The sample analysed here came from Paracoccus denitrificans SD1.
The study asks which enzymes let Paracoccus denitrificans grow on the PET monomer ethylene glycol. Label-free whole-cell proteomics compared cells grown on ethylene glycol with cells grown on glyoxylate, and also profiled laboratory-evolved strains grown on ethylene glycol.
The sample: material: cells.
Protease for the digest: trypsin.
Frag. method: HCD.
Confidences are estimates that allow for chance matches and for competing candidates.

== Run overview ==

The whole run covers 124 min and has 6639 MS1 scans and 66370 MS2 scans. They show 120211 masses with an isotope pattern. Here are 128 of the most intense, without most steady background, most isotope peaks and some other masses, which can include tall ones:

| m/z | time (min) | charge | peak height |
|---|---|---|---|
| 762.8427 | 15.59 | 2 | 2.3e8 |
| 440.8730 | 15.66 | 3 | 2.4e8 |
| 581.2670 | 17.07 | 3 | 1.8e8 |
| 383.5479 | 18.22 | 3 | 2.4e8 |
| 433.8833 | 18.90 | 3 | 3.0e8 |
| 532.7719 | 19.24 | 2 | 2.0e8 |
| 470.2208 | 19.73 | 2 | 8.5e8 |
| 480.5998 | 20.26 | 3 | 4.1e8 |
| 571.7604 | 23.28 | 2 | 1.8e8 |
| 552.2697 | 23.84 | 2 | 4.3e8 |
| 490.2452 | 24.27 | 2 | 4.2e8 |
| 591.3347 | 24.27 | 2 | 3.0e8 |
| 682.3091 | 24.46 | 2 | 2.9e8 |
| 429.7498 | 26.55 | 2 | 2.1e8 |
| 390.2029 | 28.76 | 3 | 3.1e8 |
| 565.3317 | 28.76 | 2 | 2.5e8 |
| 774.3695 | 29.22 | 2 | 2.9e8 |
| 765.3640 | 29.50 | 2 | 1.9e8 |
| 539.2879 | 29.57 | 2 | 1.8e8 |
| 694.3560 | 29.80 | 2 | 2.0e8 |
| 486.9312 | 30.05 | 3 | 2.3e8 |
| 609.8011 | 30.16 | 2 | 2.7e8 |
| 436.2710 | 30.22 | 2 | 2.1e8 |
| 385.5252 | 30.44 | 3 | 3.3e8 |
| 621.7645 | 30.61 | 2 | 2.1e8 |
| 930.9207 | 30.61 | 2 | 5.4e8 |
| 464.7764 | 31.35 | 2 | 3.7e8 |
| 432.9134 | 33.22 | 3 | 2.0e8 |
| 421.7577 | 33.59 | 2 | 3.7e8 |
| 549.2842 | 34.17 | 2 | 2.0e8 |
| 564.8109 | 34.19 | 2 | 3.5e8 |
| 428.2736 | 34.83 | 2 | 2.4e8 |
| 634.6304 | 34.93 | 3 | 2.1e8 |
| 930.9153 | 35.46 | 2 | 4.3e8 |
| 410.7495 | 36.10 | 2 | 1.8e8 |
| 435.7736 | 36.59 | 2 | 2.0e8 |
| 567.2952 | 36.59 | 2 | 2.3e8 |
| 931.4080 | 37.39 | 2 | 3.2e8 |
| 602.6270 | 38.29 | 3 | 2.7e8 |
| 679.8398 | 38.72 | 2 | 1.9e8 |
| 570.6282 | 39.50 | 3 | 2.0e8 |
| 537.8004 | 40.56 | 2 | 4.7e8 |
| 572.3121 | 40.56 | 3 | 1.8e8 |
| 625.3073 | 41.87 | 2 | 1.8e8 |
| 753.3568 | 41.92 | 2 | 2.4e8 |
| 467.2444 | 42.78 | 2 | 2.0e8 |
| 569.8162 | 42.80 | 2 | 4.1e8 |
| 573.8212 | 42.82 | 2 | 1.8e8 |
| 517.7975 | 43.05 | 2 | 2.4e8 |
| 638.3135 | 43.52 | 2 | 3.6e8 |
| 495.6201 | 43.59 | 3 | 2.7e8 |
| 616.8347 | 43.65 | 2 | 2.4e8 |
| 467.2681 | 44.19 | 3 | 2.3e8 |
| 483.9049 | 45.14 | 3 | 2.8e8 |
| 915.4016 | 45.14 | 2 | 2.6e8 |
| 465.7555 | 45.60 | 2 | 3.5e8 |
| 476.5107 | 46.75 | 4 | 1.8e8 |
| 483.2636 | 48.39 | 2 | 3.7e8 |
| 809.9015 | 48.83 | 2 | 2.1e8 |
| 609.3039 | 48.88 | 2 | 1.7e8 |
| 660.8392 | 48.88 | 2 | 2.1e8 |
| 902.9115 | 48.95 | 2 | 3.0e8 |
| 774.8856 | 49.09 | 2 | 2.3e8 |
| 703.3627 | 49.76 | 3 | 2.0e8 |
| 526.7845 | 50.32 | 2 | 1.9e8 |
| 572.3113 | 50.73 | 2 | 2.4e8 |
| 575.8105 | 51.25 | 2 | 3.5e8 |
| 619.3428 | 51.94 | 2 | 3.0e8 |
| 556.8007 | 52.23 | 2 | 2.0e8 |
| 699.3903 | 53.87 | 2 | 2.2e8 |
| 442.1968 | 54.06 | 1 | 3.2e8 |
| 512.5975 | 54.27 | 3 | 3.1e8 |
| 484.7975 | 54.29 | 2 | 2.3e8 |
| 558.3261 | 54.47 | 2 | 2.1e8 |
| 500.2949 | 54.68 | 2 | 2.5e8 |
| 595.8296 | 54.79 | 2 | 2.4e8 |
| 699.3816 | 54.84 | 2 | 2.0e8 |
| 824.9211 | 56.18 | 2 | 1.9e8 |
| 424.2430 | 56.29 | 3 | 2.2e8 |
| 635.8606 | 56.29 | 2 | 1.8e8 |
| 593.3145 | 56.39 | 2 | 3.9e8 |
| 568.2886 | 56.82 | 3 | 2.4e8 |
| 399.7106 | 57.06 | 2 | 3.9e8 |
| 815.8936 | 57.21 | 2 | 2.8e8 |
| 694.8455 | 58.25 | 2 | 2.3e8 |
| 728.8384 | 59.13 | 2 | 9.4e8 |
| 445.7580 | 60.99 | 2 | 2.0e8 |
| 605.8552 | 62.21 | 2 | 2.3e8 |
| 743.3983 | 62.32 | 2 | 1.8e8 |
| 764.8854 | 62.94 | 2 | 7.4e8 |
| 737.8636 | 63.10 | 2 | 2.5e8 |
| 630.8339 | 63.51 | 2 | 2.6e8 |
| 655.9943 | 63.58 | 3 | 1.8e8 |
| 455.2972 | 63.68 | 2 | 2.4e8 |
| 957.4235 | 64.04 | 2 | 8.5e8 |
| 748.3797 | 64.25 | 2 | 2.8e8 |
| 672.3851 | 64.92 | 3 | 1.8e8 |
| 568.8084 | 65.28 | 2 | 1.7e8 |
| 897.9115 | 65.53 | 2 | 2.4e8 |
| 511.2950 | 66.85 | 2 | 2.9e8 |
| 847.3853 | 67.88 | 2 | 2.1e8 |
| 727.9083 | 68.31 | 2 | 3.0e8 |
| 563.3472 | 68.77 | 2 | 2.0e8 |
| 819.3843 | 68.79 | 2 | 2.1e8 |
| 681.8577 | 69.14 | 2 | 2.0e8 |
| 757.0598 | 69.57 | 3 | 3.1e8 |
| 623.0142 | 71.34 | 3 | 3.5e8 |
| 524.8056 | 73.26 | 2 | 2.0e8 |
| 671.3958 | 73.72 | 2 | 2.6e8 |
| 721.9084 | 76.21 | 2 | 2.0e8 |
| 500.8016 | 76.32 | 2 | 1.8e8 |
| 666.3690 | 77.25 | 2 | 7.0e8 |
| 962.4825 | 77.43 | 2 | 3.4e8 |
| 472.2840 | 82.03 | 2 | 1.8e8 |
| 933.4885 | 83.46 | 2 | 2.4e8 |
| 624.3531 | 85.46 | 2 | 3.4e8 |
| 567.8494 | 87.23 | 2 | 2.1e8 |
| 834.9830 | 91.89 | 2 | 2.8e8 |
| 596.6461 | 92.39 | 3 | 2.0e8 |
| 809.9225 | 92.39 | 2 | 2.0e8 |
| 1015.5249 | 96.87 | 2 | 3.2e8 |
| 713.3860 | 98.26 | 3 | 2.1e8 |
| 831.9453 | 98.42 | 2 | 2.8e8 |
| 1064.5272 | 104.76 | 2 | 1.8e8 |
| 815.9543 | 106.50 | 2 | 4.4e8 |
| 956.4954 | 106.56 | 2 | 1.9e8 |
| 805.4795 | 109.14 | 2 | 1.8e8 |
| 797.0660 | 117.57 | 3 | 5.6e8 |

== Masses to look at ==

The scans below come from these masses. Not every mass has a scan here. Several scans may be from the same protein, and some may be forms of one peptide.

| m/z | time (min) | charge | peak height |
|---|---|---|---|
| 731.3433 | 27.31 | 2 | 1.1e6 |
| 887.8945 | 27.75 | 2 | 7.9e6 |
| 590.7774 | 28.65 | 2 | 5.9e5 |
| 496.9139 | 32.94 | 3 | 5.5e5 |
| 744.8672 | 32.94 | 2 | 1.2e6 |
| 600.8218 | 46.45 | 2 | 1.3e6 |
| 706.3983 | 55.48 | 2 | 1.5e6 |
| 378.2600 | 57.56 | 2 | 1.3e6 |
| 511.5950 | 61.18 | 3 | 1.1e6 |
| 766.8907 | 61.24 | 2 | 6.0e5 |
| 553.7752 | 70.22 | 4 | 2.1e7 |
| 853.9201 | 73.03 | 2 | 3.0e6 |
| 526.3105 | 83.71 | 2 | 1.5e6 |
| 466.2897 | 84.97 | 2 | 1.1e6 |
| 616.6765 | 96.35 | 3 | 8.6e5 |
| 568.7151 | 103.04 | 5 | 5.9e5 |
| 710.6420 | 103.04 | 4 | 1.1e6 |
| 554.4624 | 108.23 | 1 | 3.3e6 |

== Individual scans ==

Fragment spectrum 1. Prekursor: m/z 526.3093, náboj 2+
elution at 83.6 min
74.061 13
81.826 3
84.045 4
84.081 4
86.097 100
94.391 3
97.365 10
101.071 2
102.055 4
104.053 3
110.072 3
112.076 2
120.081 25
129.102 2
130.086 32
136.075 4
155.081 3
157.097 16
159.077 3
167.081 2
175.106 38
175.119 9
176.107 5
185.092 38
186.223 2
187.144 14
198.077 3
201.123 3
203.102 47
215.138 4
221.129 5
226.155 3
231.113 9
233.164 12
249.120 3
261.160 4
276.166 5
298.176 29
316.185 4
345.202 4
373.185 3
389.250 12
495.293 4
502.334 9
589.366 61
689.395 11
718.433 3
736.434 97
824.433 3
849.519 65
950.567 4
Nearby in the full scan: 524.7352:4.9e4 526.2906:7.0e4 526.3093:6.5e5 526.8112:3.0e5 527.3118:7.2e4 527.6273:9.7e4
Ions assigned: a1 at 74.06, Imm-L/I at 86.10, Imm-F at 120.08, a2 at 175.11, y1 at 175.12, b2-H2O at 185.09, int. TL-CO at 187.14, int. SL at 201.12, b2 at 203.10, int. TL at 215.14, int. LF-CO at 233.16, int. LF at 261.16, y2 at 276.17, b3-H2O at 298.18, b3 at 316.19, y3 at 389.25, y4 at 502.33, y5 at 589.37, y6 at 736.43, y7 at 849.52, y8 at 950.57
Best candidate: TTLFSLITR
Chance of being right: 99%
Not ruled out: none

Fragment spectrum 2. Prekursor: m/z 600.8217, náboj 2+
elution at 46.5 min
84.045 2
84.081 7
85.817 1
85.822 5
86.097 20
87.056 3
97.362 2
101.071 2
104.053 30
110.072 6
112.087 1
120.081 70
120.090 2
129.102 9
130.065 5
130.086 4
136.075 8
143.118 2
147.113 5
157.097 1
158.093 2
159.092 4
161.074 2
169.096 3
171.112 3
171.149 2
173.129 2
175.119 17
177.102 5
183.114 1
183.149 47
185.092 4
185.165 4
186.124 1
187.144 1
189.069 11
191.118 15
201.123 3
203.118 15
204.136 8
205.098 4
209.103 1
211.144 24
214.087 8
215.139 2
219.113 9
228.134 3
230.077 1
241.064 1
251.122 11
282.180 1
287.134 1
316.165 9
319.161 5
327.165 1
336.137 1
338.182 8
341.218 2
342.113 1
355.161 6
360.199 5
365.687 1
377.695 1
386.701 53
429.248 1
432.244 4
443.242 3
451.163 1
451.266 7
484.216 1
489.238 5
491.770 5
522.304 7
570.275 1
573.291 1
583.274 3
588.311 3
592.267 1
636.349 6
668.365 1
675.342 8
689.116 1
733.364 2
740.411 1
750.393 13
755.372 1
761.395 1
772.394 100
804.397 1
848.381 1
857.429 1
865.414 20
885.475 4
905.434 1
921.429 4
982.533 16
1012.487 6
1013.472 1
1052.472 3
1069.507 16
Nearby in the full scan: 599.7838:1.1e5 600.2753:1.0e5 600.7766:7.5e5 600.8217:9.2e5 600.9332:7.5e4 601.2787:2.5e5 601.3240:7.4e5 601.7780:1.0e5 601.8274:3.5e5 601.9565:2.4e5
Ions assigned: Imm-E-H2O at 84.05, Imm-L/I at 86.10, Imm-Q at 101.07, Imm-R-NH3 at 112.09, Imm-F at 120.08, int. PS-CO at 157.10, y1-NH3 at 158.09, int. AP at 169.10, y1 at 175.12, int. PL-CO at 183.15, int. PS at 185.09, a2 at 191.12, int. PL at 211.14, b2 at 219.11, int. APL at 282.18, b3 at 316.17, y3 at 360.20, y7-H2O 2+ at 377.70, y7 2+ at 386.70, b4 at 429.25, y8 2+ at 443.24, y4 at 489.24, y9 2+ at 491.77, y5 at 588.31, y6 at 675.34, y7-NH3 at 755.37, y7 at 772.39, y8 at 885.48, y9 at 982.53
Best candidate: FAPLPSVEGQR
Chance of being right: 99%
Not ruled out: none
Further peaks fit a co-eluting peptide: MGFDNNALYR/2 at m/z 600.78, with b2 at 189.07, b3 at 336.14, y2 at 338.18, b4 at 451.16, y3 at 451.27, y4 at 522.30, y5 at 636.35, y6 at 750.39, y7 at 865.41, y8 at 1012.49, y9 at 1069.51

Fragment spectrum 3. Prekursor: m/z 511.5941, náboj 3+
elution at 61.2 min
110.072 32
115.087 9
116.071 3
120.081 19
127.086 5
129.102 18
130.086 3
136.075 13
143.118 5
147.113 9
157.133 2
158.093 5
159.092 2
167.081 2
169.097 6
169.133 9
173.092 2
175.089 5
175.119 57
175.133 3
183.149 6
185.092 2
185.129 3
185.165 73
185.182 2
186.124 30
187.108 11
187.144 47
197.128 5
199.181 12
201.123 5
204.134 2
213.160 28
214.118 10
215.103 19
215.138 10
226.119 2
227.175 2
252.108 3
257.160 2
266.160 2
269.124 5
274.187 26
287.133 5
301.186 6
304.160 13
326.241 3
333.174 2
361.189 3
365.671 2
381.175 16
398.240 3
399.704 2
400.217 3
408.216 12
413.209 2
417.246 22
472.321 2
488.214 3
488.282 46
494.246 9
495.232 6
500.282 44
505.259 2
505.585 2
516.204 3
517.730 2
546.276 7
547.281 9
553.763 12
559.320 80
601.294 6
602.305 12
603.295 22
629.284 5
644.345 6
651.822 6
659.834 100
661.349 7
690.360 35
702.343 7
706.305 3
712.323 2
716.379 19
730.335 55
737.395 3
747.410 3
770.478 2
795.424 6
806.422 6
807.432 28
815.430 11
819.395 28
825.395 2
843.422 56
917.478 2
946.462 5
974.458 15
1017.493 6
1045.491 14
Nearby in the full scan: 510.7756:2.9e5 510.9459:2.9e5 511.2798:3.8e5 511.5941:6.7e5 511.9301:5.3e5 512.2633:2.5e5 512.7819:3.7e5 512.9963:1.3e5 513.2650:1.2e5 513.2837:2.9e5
Ions assigned: int. AI-CO at 157.13, y1-NH3 at 158.09, y1 at 175.12, int. AI at 185.13, a2 at 187.14, b2-H2O at 197.13, b2 at 215.14, y2-NH3 at 287.13, y2 at 304.16, b6 2+ at 365.67, y3-NH3 at 400.22, b7-H2O 2+ at 413.21, y3 at 417.25, y4 at 488.28, int. DRDE at 516.20, y5 at 559.32, b5 at 601.29, y10 2+ at 602.31, y6 at 690.36, a6 at 702.34, b6-H2O at 712.32, b6 at 730.34, a7 at 815.43, b7 at 843.42, a8 at 946.46, b8 at 974.46, b9 at 1045.49
Best candidate: TIDRDELMAAIER
Chance of being right: 99%
Not ruled out: none

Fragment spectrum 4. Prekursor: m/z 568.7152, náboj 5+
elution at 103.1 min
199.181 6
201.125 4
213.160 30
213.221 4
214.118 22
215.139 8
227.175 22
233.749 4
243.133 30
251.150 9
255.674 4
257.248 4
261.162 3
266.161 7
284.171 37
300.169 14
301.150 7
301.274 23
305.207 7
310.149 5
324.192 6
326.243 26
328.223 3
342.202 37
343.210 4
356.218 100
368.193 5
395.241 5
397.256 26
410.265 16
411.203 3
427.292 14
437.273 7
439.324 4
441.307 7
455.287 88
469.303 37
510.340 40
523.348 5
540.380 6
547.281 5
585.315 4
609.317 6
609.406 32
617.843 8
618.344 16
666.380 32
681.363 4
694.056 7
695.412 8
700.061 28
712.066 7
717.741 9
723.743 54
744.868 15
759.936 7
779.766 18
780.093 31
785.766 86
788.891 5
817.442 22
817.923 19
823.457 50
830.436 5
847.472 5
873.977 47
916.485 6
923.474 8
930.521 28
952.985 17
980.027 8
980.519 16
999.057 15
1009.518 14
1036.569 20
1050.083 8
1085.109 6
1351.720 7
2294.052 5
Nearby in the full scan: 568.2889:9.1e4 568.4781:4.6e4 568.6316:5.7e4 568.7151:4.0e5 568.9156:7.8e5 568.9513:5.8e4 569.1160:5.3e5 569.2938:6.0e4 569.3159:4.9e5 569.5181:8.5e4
Ions assigned: int. IL-CO at 199.18, int. LV at 213.16, b3 at 214.12, int. EI-CO at 215.14, int. IL at 227.18, int. EI at 243.13, int. HI at 251.15, y4 2+ at 255.67, y2-H2O at 266.16, y2 at 284.17, int. LW at 300.17, b4 at 301.15, y5 2+ at 305.21, int. ATH at 310.15, int. LVI at 326.24, int. ILD at 342.20, y3 at 397.26, int. LVIL at 439.32, y4 at 510.34, y5 at 609.41, y17 3+ at 666.38, y12 2+ at 695.41, y18 3+ at 700.06, y19 3+ at 723.74, y13 2+ at 759.94, y20 3+ at 785.77, y14 2+ at 817.44, y21 3+ at 823.46, y15 2+ at 873.98, y16 2+ at 930.52, y17 2+ at 999.06, y19 2+ at 1085.11
Best candidate: GGVSALWATHILDEIRPEDGLVILHK
Chance of being right: 99%
Not ruled out: none

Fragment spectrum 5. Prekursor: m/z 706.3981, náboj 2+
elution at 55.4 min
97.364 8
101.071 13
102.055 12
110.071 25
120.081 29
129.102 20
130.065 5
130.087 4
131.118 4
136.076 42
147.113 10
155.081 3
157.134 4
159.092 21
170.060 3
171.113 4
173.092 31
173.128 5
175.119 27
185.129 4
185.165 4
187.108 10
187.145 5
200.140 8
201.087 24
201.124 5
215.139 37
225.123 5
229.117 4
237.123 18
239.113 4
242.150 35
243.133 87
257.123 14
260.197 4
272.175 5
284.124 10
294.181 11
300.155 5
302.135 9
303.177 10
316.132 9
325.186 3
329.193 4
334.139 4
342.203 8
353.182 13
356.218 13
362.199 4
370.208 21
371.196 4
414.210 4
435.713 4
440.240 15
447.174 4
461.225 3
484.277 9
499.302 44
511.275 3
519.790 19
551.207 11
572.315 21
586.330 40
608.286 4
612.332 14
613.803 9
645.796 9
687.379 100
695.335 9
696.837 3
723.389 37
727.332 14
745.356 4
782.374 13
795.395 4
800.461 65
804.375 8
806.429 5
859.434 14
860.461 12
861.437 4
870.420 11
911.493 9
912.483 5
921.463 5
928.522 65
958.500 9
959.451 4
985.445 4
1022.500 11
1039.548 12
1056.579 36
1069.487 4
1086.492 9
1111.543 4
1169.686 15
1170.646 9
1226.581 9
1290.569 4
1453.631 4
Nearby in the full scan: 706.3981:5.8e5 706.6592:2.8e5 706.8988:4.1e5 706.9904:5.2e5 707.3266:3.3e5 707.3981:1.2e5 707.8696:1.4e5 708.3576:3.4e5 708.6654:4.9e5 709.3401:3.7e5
Ions assigned: no ion series assigned
Best candidate: no reliable match

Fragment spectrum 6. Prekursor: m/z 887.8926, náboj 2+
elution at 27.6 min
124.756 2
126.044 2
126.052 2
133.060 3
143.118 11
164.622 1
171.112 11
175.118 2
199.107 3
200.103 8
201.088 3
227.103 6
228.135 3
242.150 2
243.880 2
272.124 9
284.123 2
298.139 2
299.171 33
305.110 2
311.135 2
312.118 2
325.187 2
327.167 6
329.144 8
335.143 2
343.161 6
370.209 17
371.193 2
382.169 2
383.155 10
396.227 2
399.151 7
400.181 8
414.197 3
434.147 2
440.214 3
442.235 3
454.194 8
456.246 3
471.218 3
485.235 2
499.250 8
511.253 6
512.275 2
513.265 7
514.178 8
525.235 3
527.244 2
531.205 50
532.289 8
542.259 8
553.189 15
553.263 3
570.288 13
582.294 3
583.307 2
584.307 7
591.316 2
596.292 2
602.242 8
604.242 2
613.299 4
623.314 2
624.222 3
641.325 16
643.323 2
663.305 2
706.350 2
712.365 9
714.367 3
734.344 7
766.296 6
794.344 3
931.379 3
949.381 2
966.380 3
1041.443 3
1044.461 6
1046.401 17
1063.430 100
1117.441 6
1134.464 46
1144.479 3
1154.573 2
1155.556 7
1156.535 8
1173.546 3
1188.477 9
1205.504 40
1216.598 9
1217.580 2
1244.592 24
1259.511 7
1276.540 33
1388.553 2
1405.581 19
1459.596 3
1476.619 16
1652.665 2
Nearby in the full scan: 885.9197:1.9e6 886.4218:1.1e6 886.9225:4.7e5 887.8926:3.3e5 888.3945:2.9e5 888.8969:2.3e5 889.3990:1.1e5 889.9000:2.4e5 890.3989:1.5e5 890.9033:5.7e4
Ions assigned: no ion series assigned
Best candidate: unknown

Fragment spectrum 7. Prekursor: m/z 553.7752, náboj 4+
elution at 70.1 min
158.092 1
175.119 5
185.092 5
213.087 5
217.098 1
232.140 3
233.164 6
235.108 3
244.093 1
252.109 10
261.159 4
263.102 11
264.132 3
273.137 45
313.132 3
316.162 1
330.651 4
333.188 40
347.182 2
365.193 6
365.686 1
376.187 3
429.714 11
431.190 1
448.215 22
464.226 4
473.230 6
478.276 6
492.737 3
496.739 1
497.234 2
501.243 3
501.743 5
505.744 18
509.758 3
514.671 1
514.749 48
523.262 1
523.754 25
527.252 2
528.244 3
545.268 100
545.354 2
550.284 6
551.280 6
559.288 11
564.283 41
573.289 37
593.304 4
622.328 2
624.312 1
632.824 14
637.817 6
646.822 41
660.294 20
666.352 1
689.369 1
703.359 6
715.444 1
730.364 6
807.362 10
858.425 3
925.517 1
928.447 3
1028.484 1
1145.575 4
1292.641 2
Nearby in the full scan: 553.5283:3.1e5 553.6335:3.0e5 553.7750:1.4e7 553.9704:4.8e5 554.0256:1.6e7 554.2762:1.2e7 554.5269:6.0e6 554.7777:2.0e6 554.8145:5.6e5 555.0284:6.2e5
Ions assigned: no ion series assigned
Best candidate: not identified

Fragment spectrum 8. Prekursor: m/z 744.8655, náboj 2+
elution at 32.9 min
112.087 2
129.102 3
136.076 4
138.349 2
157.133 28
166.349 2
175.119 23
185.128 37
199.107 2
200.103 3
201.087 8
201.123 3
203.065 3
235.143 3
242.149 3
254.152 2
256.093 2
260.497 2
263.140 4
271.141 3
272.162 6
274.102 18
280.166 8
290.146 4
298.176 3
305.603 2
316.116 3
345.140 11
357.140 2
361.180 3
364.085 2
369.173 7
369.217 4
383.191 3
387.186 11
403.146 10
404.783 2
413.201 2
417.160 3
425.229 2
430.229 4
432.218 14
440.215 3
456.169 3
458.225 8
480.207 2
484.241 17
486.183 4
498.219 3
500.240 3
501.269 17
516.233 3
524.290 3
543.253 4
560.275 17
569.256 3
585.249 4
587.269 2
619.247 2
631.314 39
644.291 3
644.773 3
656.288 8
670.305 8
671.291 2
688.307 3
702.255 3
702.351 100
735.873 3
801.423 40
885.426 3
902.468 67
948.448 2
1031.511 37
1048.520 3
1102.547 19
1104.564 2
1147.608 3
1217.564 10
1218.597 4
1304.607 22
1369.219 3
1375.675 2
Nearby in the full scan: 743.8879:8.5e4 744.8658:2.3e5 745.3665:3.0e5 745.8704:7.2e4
Ions assigned: Imm-R-NH3 at 112.09, a2 at 157.13, y1 at 175.12, b2 at 185.13, int. AQ at 200.10, int. AE at 201.09, int. TV at 201.12, int. SD at 203.07, int. VAA at 242.15, b3-H2O at 254.15, int. ASD-H2O at 256.09, int. AAQ at 271.14, b3 at 272.16, int. ASD at 274.10, y2 at 290.15, int. DAE at 316.12, int. ASDA at 345.14, y3 at 361.18, b4-H2O at 369.17, b4 at 387.19, int. SDAE at 403.15, int. DAET at 417.16, a5 at 430.23, y4 at 432.22, b5-H2O at 440.22, b5 at 458.23, y5-NH3 at 543.25, y5 at 560.28, b6-H2O at 569.26, b6 at 587.27, y6 at 631.31, y13-NH3 2+ at 644.29, b7-H2O at 670.31, b7 at 688.31, y7 at 702.35, y8 at 801.42, y9 at 902.47, y10 at 1031.51, y11 at 1102.55, y12 at 1217.56, y13 at 1304.61
Best candidate: LASDAETVAAQAADR
Chance of being right: 99%
Not ruled out: none

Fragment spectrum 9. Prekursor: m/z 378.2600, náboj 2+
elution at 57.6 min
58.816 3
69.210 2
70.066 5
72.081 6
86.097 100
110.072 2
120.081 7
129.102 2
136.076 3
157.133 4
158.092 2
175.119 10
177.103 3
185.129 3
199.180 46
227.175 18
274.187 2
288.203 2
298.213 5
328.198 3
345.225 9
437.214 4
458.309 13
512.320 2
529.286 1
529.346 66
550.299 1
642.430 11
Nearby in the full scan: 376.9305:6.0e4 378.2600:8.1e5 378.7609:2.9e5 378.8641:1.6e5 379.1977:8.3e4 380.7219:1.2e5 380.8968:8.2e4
Ions assigned: Imm-L/I at 86.10, int. LA-CO at 157.13, y1-NH3 at 158.09, y1 at 175.12, int. LA at 185.13, a2 at 199.18, b2 at 227.18, y2 at 288.20, b3 at 298.21, y3-NH3 at 328.20, y3 at 345.23, y4 at 458.31, y5-NH3 at 512.32, y5 at 529.35, y6 at 642.43
Best candidate: LLALGLR
Chance of being right: 85%
Not ruled out: LLAILGR [10%]

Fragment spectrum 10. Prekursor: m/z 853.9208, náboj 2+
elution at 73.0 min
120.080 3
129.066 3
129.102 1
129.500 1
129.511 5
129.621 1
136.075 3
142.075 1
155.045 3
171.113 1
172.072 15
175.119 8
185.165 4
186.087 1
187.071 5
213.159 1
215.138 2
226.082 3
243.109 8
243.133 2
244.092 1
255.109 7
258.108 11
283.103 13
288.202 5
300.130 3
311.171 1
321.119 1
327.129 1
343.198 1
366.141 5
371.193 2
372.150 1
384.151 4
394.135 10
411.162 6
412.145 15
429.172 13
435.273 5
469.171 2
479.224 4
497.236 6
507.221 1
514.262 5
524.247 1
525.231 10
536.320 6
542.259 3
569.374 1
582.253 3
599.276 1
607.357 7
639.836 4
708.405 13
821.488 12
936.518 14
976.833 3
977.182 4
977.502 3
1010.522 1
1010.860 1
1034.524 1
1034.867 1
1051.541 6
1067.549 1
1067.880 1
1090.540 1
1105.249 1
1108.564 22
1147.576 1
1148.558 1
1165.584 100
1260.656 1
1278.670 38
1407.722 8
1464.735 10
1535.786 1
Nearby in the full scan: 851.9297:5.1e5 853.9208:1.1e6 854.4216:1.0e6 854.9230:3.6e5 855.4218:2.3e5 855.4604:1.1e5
Ions assigned: Imm-F at 120.08, int. AG at 129.07, b2-NH3 at 155.05, int. IG at 171.11, b2 at 172.07, y1 at 175.12, int. NA at 186.09, int. GE at 187.07, int. LT at 215.14, b3-NH3 at 226.08, b3 at 243.11, int. EI at 243.13, int. AGE at 258.11, b4-NH3 at 283.10, y2 at 288.20, b4 at 300.13, int. AGEI at 371.19, int. NAGE at 372.15, b5-H2O at 411.16, b5-NH3 at 412.15, b5 at 429.17, y3 at 435.27, a6 at 514.26, b6-H2O at 524.25, b6-NH3 at 525.23, y4 at 536.32, b6 at 542.26, b7-NH3 at 582.25, b7 at 599.28, y5 at 607.36, y12 2+ at 639.84, y6 at 708.41, y7 at 821.49, y8 at 936.52, y9-NH3 at 1034.52, y9 at 1051.54, y10 at 1108.56, y11-H2O at 1147.58, y11-NH3 at 1148.56, y11 at 1165.58, y12-H2O at 1260.66, y12 at 1278.67, y13 at 1407.72, y14 at 1464.74, y15 at 1535.79
Best candidate: GNAGEIGGDDLTATFLR
Chance of being right: 98%
Not ruled out: none

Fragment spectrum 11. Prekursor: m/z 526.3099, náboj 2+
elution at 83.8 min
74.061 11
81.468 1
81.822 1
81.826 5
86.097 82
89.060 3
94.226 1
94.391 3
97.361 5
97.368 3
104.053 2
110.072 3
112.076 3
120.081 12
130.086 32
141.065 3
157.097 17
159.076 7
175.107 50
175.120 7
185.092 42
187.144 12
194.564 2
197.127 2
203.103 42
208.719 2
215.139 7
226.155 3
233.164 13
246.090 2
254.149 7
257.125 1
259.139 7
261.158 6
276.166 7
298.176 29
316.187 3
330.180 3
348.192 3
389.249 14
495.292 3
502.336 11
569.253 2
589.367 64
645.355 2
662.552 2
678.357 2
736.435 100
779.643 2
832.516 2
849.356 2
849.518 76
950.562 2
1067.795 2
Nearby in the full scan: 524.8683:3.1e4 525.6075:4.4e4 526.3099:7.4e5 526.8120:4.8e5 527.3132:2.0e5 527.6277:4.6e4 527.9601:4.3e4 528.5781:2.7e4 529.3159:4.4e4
The same precursor as scan 1 and at about the same time. Shared peaks include that scan's y1, y2, y3, y4, y5, y6, y7 and y8.
Ions assigned: a1 at 74.06, Imm-L/I at 86.10, Imm-F at 120.08, a2 at 175.11, y1 at 175.12, b2-H2O at 185.09, int. TL-CO at 187.14, int. TL-H2O at 197.13, b2 at 203.10, int. TL at 215.14, int. LF-CO at 233.16, y2-NH3 at 259.14, int. LF at 261.16, y2 at 276.17, b3-H2O at 298.18, b3 at 316.19, int. LFS-H2O at 330.18, int. LFS at 348.19, y3 at 389.25, y4 at 502.34, y5 at 589.37, b6-H2O at 645.36, y6 at 736.44, y7 at 849.52, y8 at 950.56
Best candidate: TTLFSLITR
Chance of being right: 99%
Not ruled out: none

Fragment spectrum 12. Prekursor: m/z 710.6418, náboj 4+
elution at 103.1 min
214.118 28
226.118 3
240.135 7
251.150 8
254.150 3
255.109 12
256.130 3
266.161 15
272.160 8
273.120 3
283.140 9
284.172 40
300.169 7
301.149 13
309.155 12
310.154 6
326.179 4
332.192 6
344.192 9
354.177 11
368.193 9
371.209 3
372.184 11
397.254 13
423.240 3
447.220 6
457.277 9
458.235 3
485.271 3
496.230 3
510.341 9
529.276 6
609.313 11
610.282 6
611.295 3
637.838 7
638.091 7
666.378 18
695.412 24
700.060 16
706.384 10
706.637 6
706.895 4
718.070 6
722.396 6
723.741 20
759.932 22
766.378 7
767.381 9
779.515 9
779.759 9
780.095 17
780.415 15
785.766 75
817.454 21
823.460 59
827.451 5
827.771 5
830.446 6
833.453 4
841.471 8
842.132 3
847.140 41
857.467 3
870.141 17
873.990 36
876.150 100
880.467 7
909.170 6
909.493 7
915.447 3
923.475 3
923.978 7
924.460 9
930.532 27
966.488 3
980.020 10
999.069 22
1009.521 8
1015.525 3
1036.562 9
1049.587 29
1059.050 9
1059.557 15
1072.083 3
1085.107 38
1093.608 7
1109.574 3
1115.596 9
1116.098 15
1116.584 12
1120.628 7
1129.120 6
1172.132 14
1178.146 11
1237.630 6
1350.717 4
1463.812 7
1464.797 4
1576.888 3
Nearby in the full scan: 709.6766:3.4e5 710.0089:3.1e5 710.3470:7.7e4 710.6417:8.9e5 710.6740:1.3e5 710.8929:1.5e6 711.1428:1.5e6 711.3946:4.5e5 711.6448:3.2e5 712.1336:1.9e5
Same neutral mass as scan 4, at another charge and at about the same time. Recurring here: that scan's y16 2+, y17 2+, y17 3+, y18 3+, y19 2+, y19 3+, y20 3+ and y21 3+.
Ions assigned: b3 at 214.12, int. HI at 251.15, int. SAL-H2O at 254.15, y2-H2O at 266.16, int. SAL at 272.16, b4-H2O at 283.14, y2 at 284.17, int. LW at 300.17, b4 at 301.15, a5 at 344.19, b5-H2O at 354.18, int. ALW at 371.21, b5 at 372.18, y3 at 397.25, a6 at 457.28, b6 at 485.27, int. WATH at 496.23, y4 at 510.34, y17 3+ at 666.38, y12 2+ at 695.41, y18 3+ at 700.06, p-NH3 4+ at 706.38, p-NH3 4+ 13C at 706.64, y19 3+ at 723.74, y13 2+ at 759.93, y7 at 779.52, y20 3+ at 785.77, y14 2+ at 817.45, y21 3+ at 823.46, y22 3+ at 847.14, y15 2+ at 873.99, y23 3+ at 876.15, y24 3+ at 909.17, y16 2+ at 930.53, y17 2+ at 999.07, y18 2+ at 1049.59, y19 2+ at 1085.11, y10 at 1120.63, y20 2+ at 1178.15
Best candidate: GGVSALWATHILDEIRPEDGLVILHK
Chance of being right: 99%
Not ruled out: none

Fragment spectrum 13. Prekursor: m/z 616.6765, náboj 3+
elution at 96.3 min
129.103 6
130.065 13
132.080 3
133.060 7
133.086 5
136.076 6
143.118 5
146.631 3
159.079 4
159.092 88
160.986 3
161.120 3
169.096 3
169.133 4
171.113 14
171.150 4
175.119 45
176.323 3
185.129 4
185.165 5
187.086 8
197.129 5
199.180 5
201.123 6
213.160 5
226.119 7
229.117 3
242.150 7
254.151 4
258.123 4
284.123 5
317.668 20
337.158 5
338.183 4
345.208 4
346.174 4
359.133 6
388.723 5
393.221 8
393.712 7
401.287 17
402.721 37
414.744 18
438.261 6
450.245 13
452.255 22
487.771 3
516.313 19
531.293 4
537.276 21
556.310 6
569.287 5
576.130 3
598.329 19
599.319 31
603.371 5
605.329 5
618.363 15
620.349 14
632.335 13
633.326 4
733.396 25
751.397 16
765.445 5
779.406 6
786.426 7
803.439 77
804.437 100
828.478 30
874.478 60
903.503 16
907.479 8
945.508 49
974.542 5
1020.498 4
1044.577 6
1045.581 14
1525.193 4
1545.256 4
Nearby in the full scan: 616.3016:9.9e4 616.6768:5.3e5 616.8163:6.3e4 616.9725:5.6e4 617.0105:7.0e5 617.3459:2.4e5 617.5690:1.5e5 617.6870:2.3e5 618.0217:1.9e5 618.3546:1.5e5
Ions assigned: int. VA-CO at 143.12, Imm-W at 159.09, int. PV-CO at 169.13, int. VA at 171.11, y1 at 175.12, int. PV at 197.13, int. LS at 201.12, int. DL at 229.12, int. AVA at 242.15, int. AW at 258.12, b6 2+ at 317.67, b3 at 337.16, int. HLS at 338.18, y6-H2O 2+ at 393.22, b8-H2O 2+ at 393.71, y3 at 401.29, b8 2+ at 402.72, b4 at 450.25, b9 2+ at 452.26, b10 2+ at 487.77, y4 at 516.31, b5 at 537.28, b7 at 733.40, b8-H2O at 786.43, y6 at 803.44, b8 at 804.44, y7 at 874.48, b9 at 903.50, y8 at 945.51, b10 at 974.54, y9 at 1044.58, b11 at 1045.58
Best candidate: AQHLSPVAVAAWTDLLR
Chance of being right: 99%
Not ruled out: none

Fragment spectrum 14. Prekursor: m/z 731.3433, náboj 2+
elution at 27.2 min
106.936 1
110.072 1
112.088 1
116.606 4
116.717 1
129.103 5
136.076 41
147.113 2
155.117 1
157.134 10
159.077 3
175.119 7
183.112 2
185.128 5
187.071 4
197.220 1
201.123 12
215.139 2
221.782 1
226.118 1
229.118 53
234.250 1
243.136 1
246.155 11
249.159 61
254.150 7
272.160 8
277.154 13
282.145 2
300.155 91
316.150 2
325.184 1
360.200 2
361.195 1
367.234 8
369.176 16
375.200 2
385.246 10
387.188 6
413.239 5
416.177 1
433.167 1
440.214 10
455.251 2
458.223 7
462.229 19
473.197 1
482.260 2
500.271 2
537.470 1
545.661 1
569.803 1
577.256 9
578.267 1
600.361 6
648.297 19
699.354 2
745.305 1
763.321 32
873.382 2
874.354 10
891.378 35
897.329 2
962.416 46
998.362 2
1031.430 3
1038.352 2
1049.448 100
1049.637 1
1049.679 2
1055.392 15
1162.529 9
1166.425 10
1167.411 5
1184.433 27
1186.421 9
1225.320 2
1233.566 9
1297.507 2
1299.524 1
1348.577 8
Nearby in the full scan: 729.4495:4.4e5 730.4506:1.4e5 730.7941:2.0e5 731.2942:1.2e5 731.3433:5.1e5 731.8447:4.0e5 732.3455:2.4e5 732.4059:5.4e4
Ions assigned: Imm-R-NH3 at 112.09, int. AL-CO at 157.13, int. SA at 159.08, y1 at 175.12, int. AL at 185.13, int. DA at 187.07, a2 at 201.12, b2 at 229.12, y2 at 246.16, a3 at 272.16, b3-H2O at 282.15, b3 at 300.16, y3 at 375.20, a4 at 385.25, int. DALS at 387.19, b4 at 413.24, y4 at 462.23, y9-NH3 2+ at 473.20, b5-H2O at 482.26, b5 at 500.27, y5 at 577.26, y6 at 648.30, y7-H2O at 745.31, y7 at 763.32, y8-NH3 at 874.35, y8 at 891.38, y9 at 962.42, y10-H2O at 1031.43, y10 at 1049.45, y11 at 1162.53, y12 at 1233.57
Best candidate: IDALSAQDADSEAR
Chance of being right: 99%
Not ruled out: none

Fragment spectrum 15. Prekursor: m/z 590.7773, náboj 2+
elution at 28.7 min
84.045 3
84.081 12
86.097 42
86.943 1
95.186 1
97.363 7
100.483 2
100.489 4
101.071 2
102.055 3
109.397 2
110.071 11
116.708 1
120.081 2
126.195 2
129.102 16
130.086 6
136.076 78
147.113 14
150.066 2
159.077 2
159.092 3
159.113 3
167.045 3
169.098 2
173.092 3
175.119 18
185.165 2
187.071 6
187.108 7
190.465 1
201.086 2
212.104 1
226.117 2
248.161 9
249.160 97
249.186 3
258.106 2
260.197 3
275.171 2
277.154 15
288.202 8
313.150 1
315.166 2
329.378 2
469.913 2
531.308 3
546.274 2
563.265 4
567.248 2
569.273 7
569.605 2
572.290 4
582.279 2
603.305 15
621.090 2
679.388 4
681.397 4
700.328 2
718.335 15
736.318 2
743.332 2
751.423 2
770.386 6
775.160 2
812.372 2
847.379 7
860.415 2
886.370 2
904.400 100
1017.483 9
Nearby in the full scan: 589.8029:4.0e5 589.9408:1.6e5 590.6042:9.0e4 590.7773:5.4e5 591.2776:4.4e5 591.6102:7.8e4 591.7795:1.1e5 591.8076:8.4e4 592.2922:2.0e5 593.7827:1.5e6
Ions assigned: Imm-E-H2O at 84.05, Imm-L/I at 86.10, Imm-E at 102.06, Imm-Y at 136.08, int. GE-CO at 159.08, y1 at 175.12, int. GE at 187.07, a2 at 249.16, b2 at 277.15, y2 at 288.20, y5 at 603.31, y6-H2O at 700.33, y6 at 718.34, y7 at 847.38, y8 at 904.40, y9 at 1017.48
Best candidate: YIGEDGEELR
Chance of being right: 99%
Not ruled out: none

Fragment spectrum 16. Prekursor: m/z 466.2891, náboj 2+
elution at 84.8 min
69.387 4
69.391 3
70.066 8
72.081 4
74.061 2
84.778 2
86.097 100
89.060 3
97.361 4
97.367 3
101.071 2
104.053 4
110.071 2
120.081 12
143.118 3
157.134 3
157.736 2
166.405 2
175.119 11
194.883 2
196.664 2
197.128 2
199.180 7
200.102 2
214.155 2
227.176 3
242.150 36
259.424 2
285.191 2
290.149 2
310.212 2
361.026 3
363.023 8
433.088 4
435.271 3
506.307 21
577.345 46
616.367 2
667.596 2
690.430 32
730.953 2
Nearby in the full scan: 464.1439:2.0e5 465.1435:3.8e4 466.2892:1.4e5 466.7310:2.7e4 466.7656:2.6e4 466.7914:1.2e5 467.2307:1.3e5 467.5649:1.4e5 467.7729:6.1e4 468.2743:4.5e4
Ions assigned: Imm-L/I at 86.10, a2 at 101.07, Imm-F at 120.08, y1 at 175.12, int. LL-CO at 199.18, a3 at 214.16, int. LL at 227.18, b3 at 242.15, int. AAF at 290.15, y3 at 435.27, y4 at 506.31, y5 at 577.35, y6 at 690.43
Best candidate: AGLLAAFIR
Chance of being right: 99%
Not ruled out: none

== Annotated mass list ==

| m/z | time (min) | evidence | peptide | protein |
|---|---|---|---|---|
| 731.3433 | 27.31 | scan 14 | IDALSAQDADSEAR | 3-deoxy-D-manno-octulosonic acid transferase (A1B564) |
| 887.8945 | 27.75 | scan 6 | unknown | - |
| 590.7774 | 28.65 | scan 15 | YIGEDGEELR | Uncharacterized protein (A1BBC9) |
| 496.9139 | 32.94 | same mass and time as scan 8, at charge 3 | LASDAETVAAQAADR | Transcriptional regulator, TetR family (A1B680) |
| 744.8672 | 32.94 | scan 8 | LASDAETVAAQAADR | Transcriptional regulator, TetR family (A1B680) |
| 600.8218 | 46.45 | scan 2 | FAPLPSVEGQR | Uncharacterized protein (A1BBC9) |
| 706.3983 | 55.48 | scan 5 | unknown | - |
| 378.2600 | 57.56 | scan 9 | LLALGLR | 3-deoxy-D-manno-octulosonic acid transferase (A1B564) |
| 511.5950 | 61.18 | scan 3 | TIDRDELMAAIER | Transcriptional regulator, TetR family (A1B680) |
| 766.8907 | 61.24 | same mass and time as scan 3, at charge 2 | TIDRDELMAAIER | Transcriptional regulator, TetR family (A1B680) |
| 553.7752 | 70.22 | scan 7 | unknown | - |
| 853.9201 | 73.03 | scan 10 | GNAGEIGGDDLTATFLR | ABC transporter related protein (A1AY02) |
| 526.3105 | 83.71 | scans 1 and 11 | TTLFSLITR | ABC transporter related protein (A1AY02) |
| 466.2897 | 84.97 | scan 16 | AGLLAAFIR | Transcriptional regulator, TetR family (A1B680) |
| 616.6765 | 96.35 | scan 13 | AQHLSPVAVAAWTDLLR | Uncharacterized protein (A1BBC9) |
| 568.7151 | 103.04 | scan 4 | GGVSALWATHILDEIRPEDGLVILHK | ABC transporter related protein (A1AY02) |
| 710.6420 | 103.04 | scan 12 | GGVSALWATHILDEIRPEDGLVILHK | ABC transporter related protein (A1AY02) |
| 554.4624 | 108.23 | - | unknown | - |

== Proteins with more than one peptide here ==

- Scans 1, 4, 10, 11 and 12: 3 peptides of ABC transporter related protein (Pden_0029, A1AY02). These scans cover residues 45-53, 185-210 and 217-233 of its 239 residues.
- Scans 2, 13 and 15: 3 peptides of Uncharacterized protein (Pden_4762, A1BBC9). These scans cover residues 2-18, 57-66 and 181-191 of its 338 residues.
- Scans 3, 8 and 16: 3 peptides of Transcriptional regulator, TetR family (Pden_2940, A1B680). These scans cover residues 6-18, 52-60 and 125-139 of its 188 residues.
- Scans 9 and 14: 2 peptides of 3-deoxy-D-manno-octulosonic acid transferase (Pden_2571, A1B564). These scans cover residues 161-181 of its 399 residues.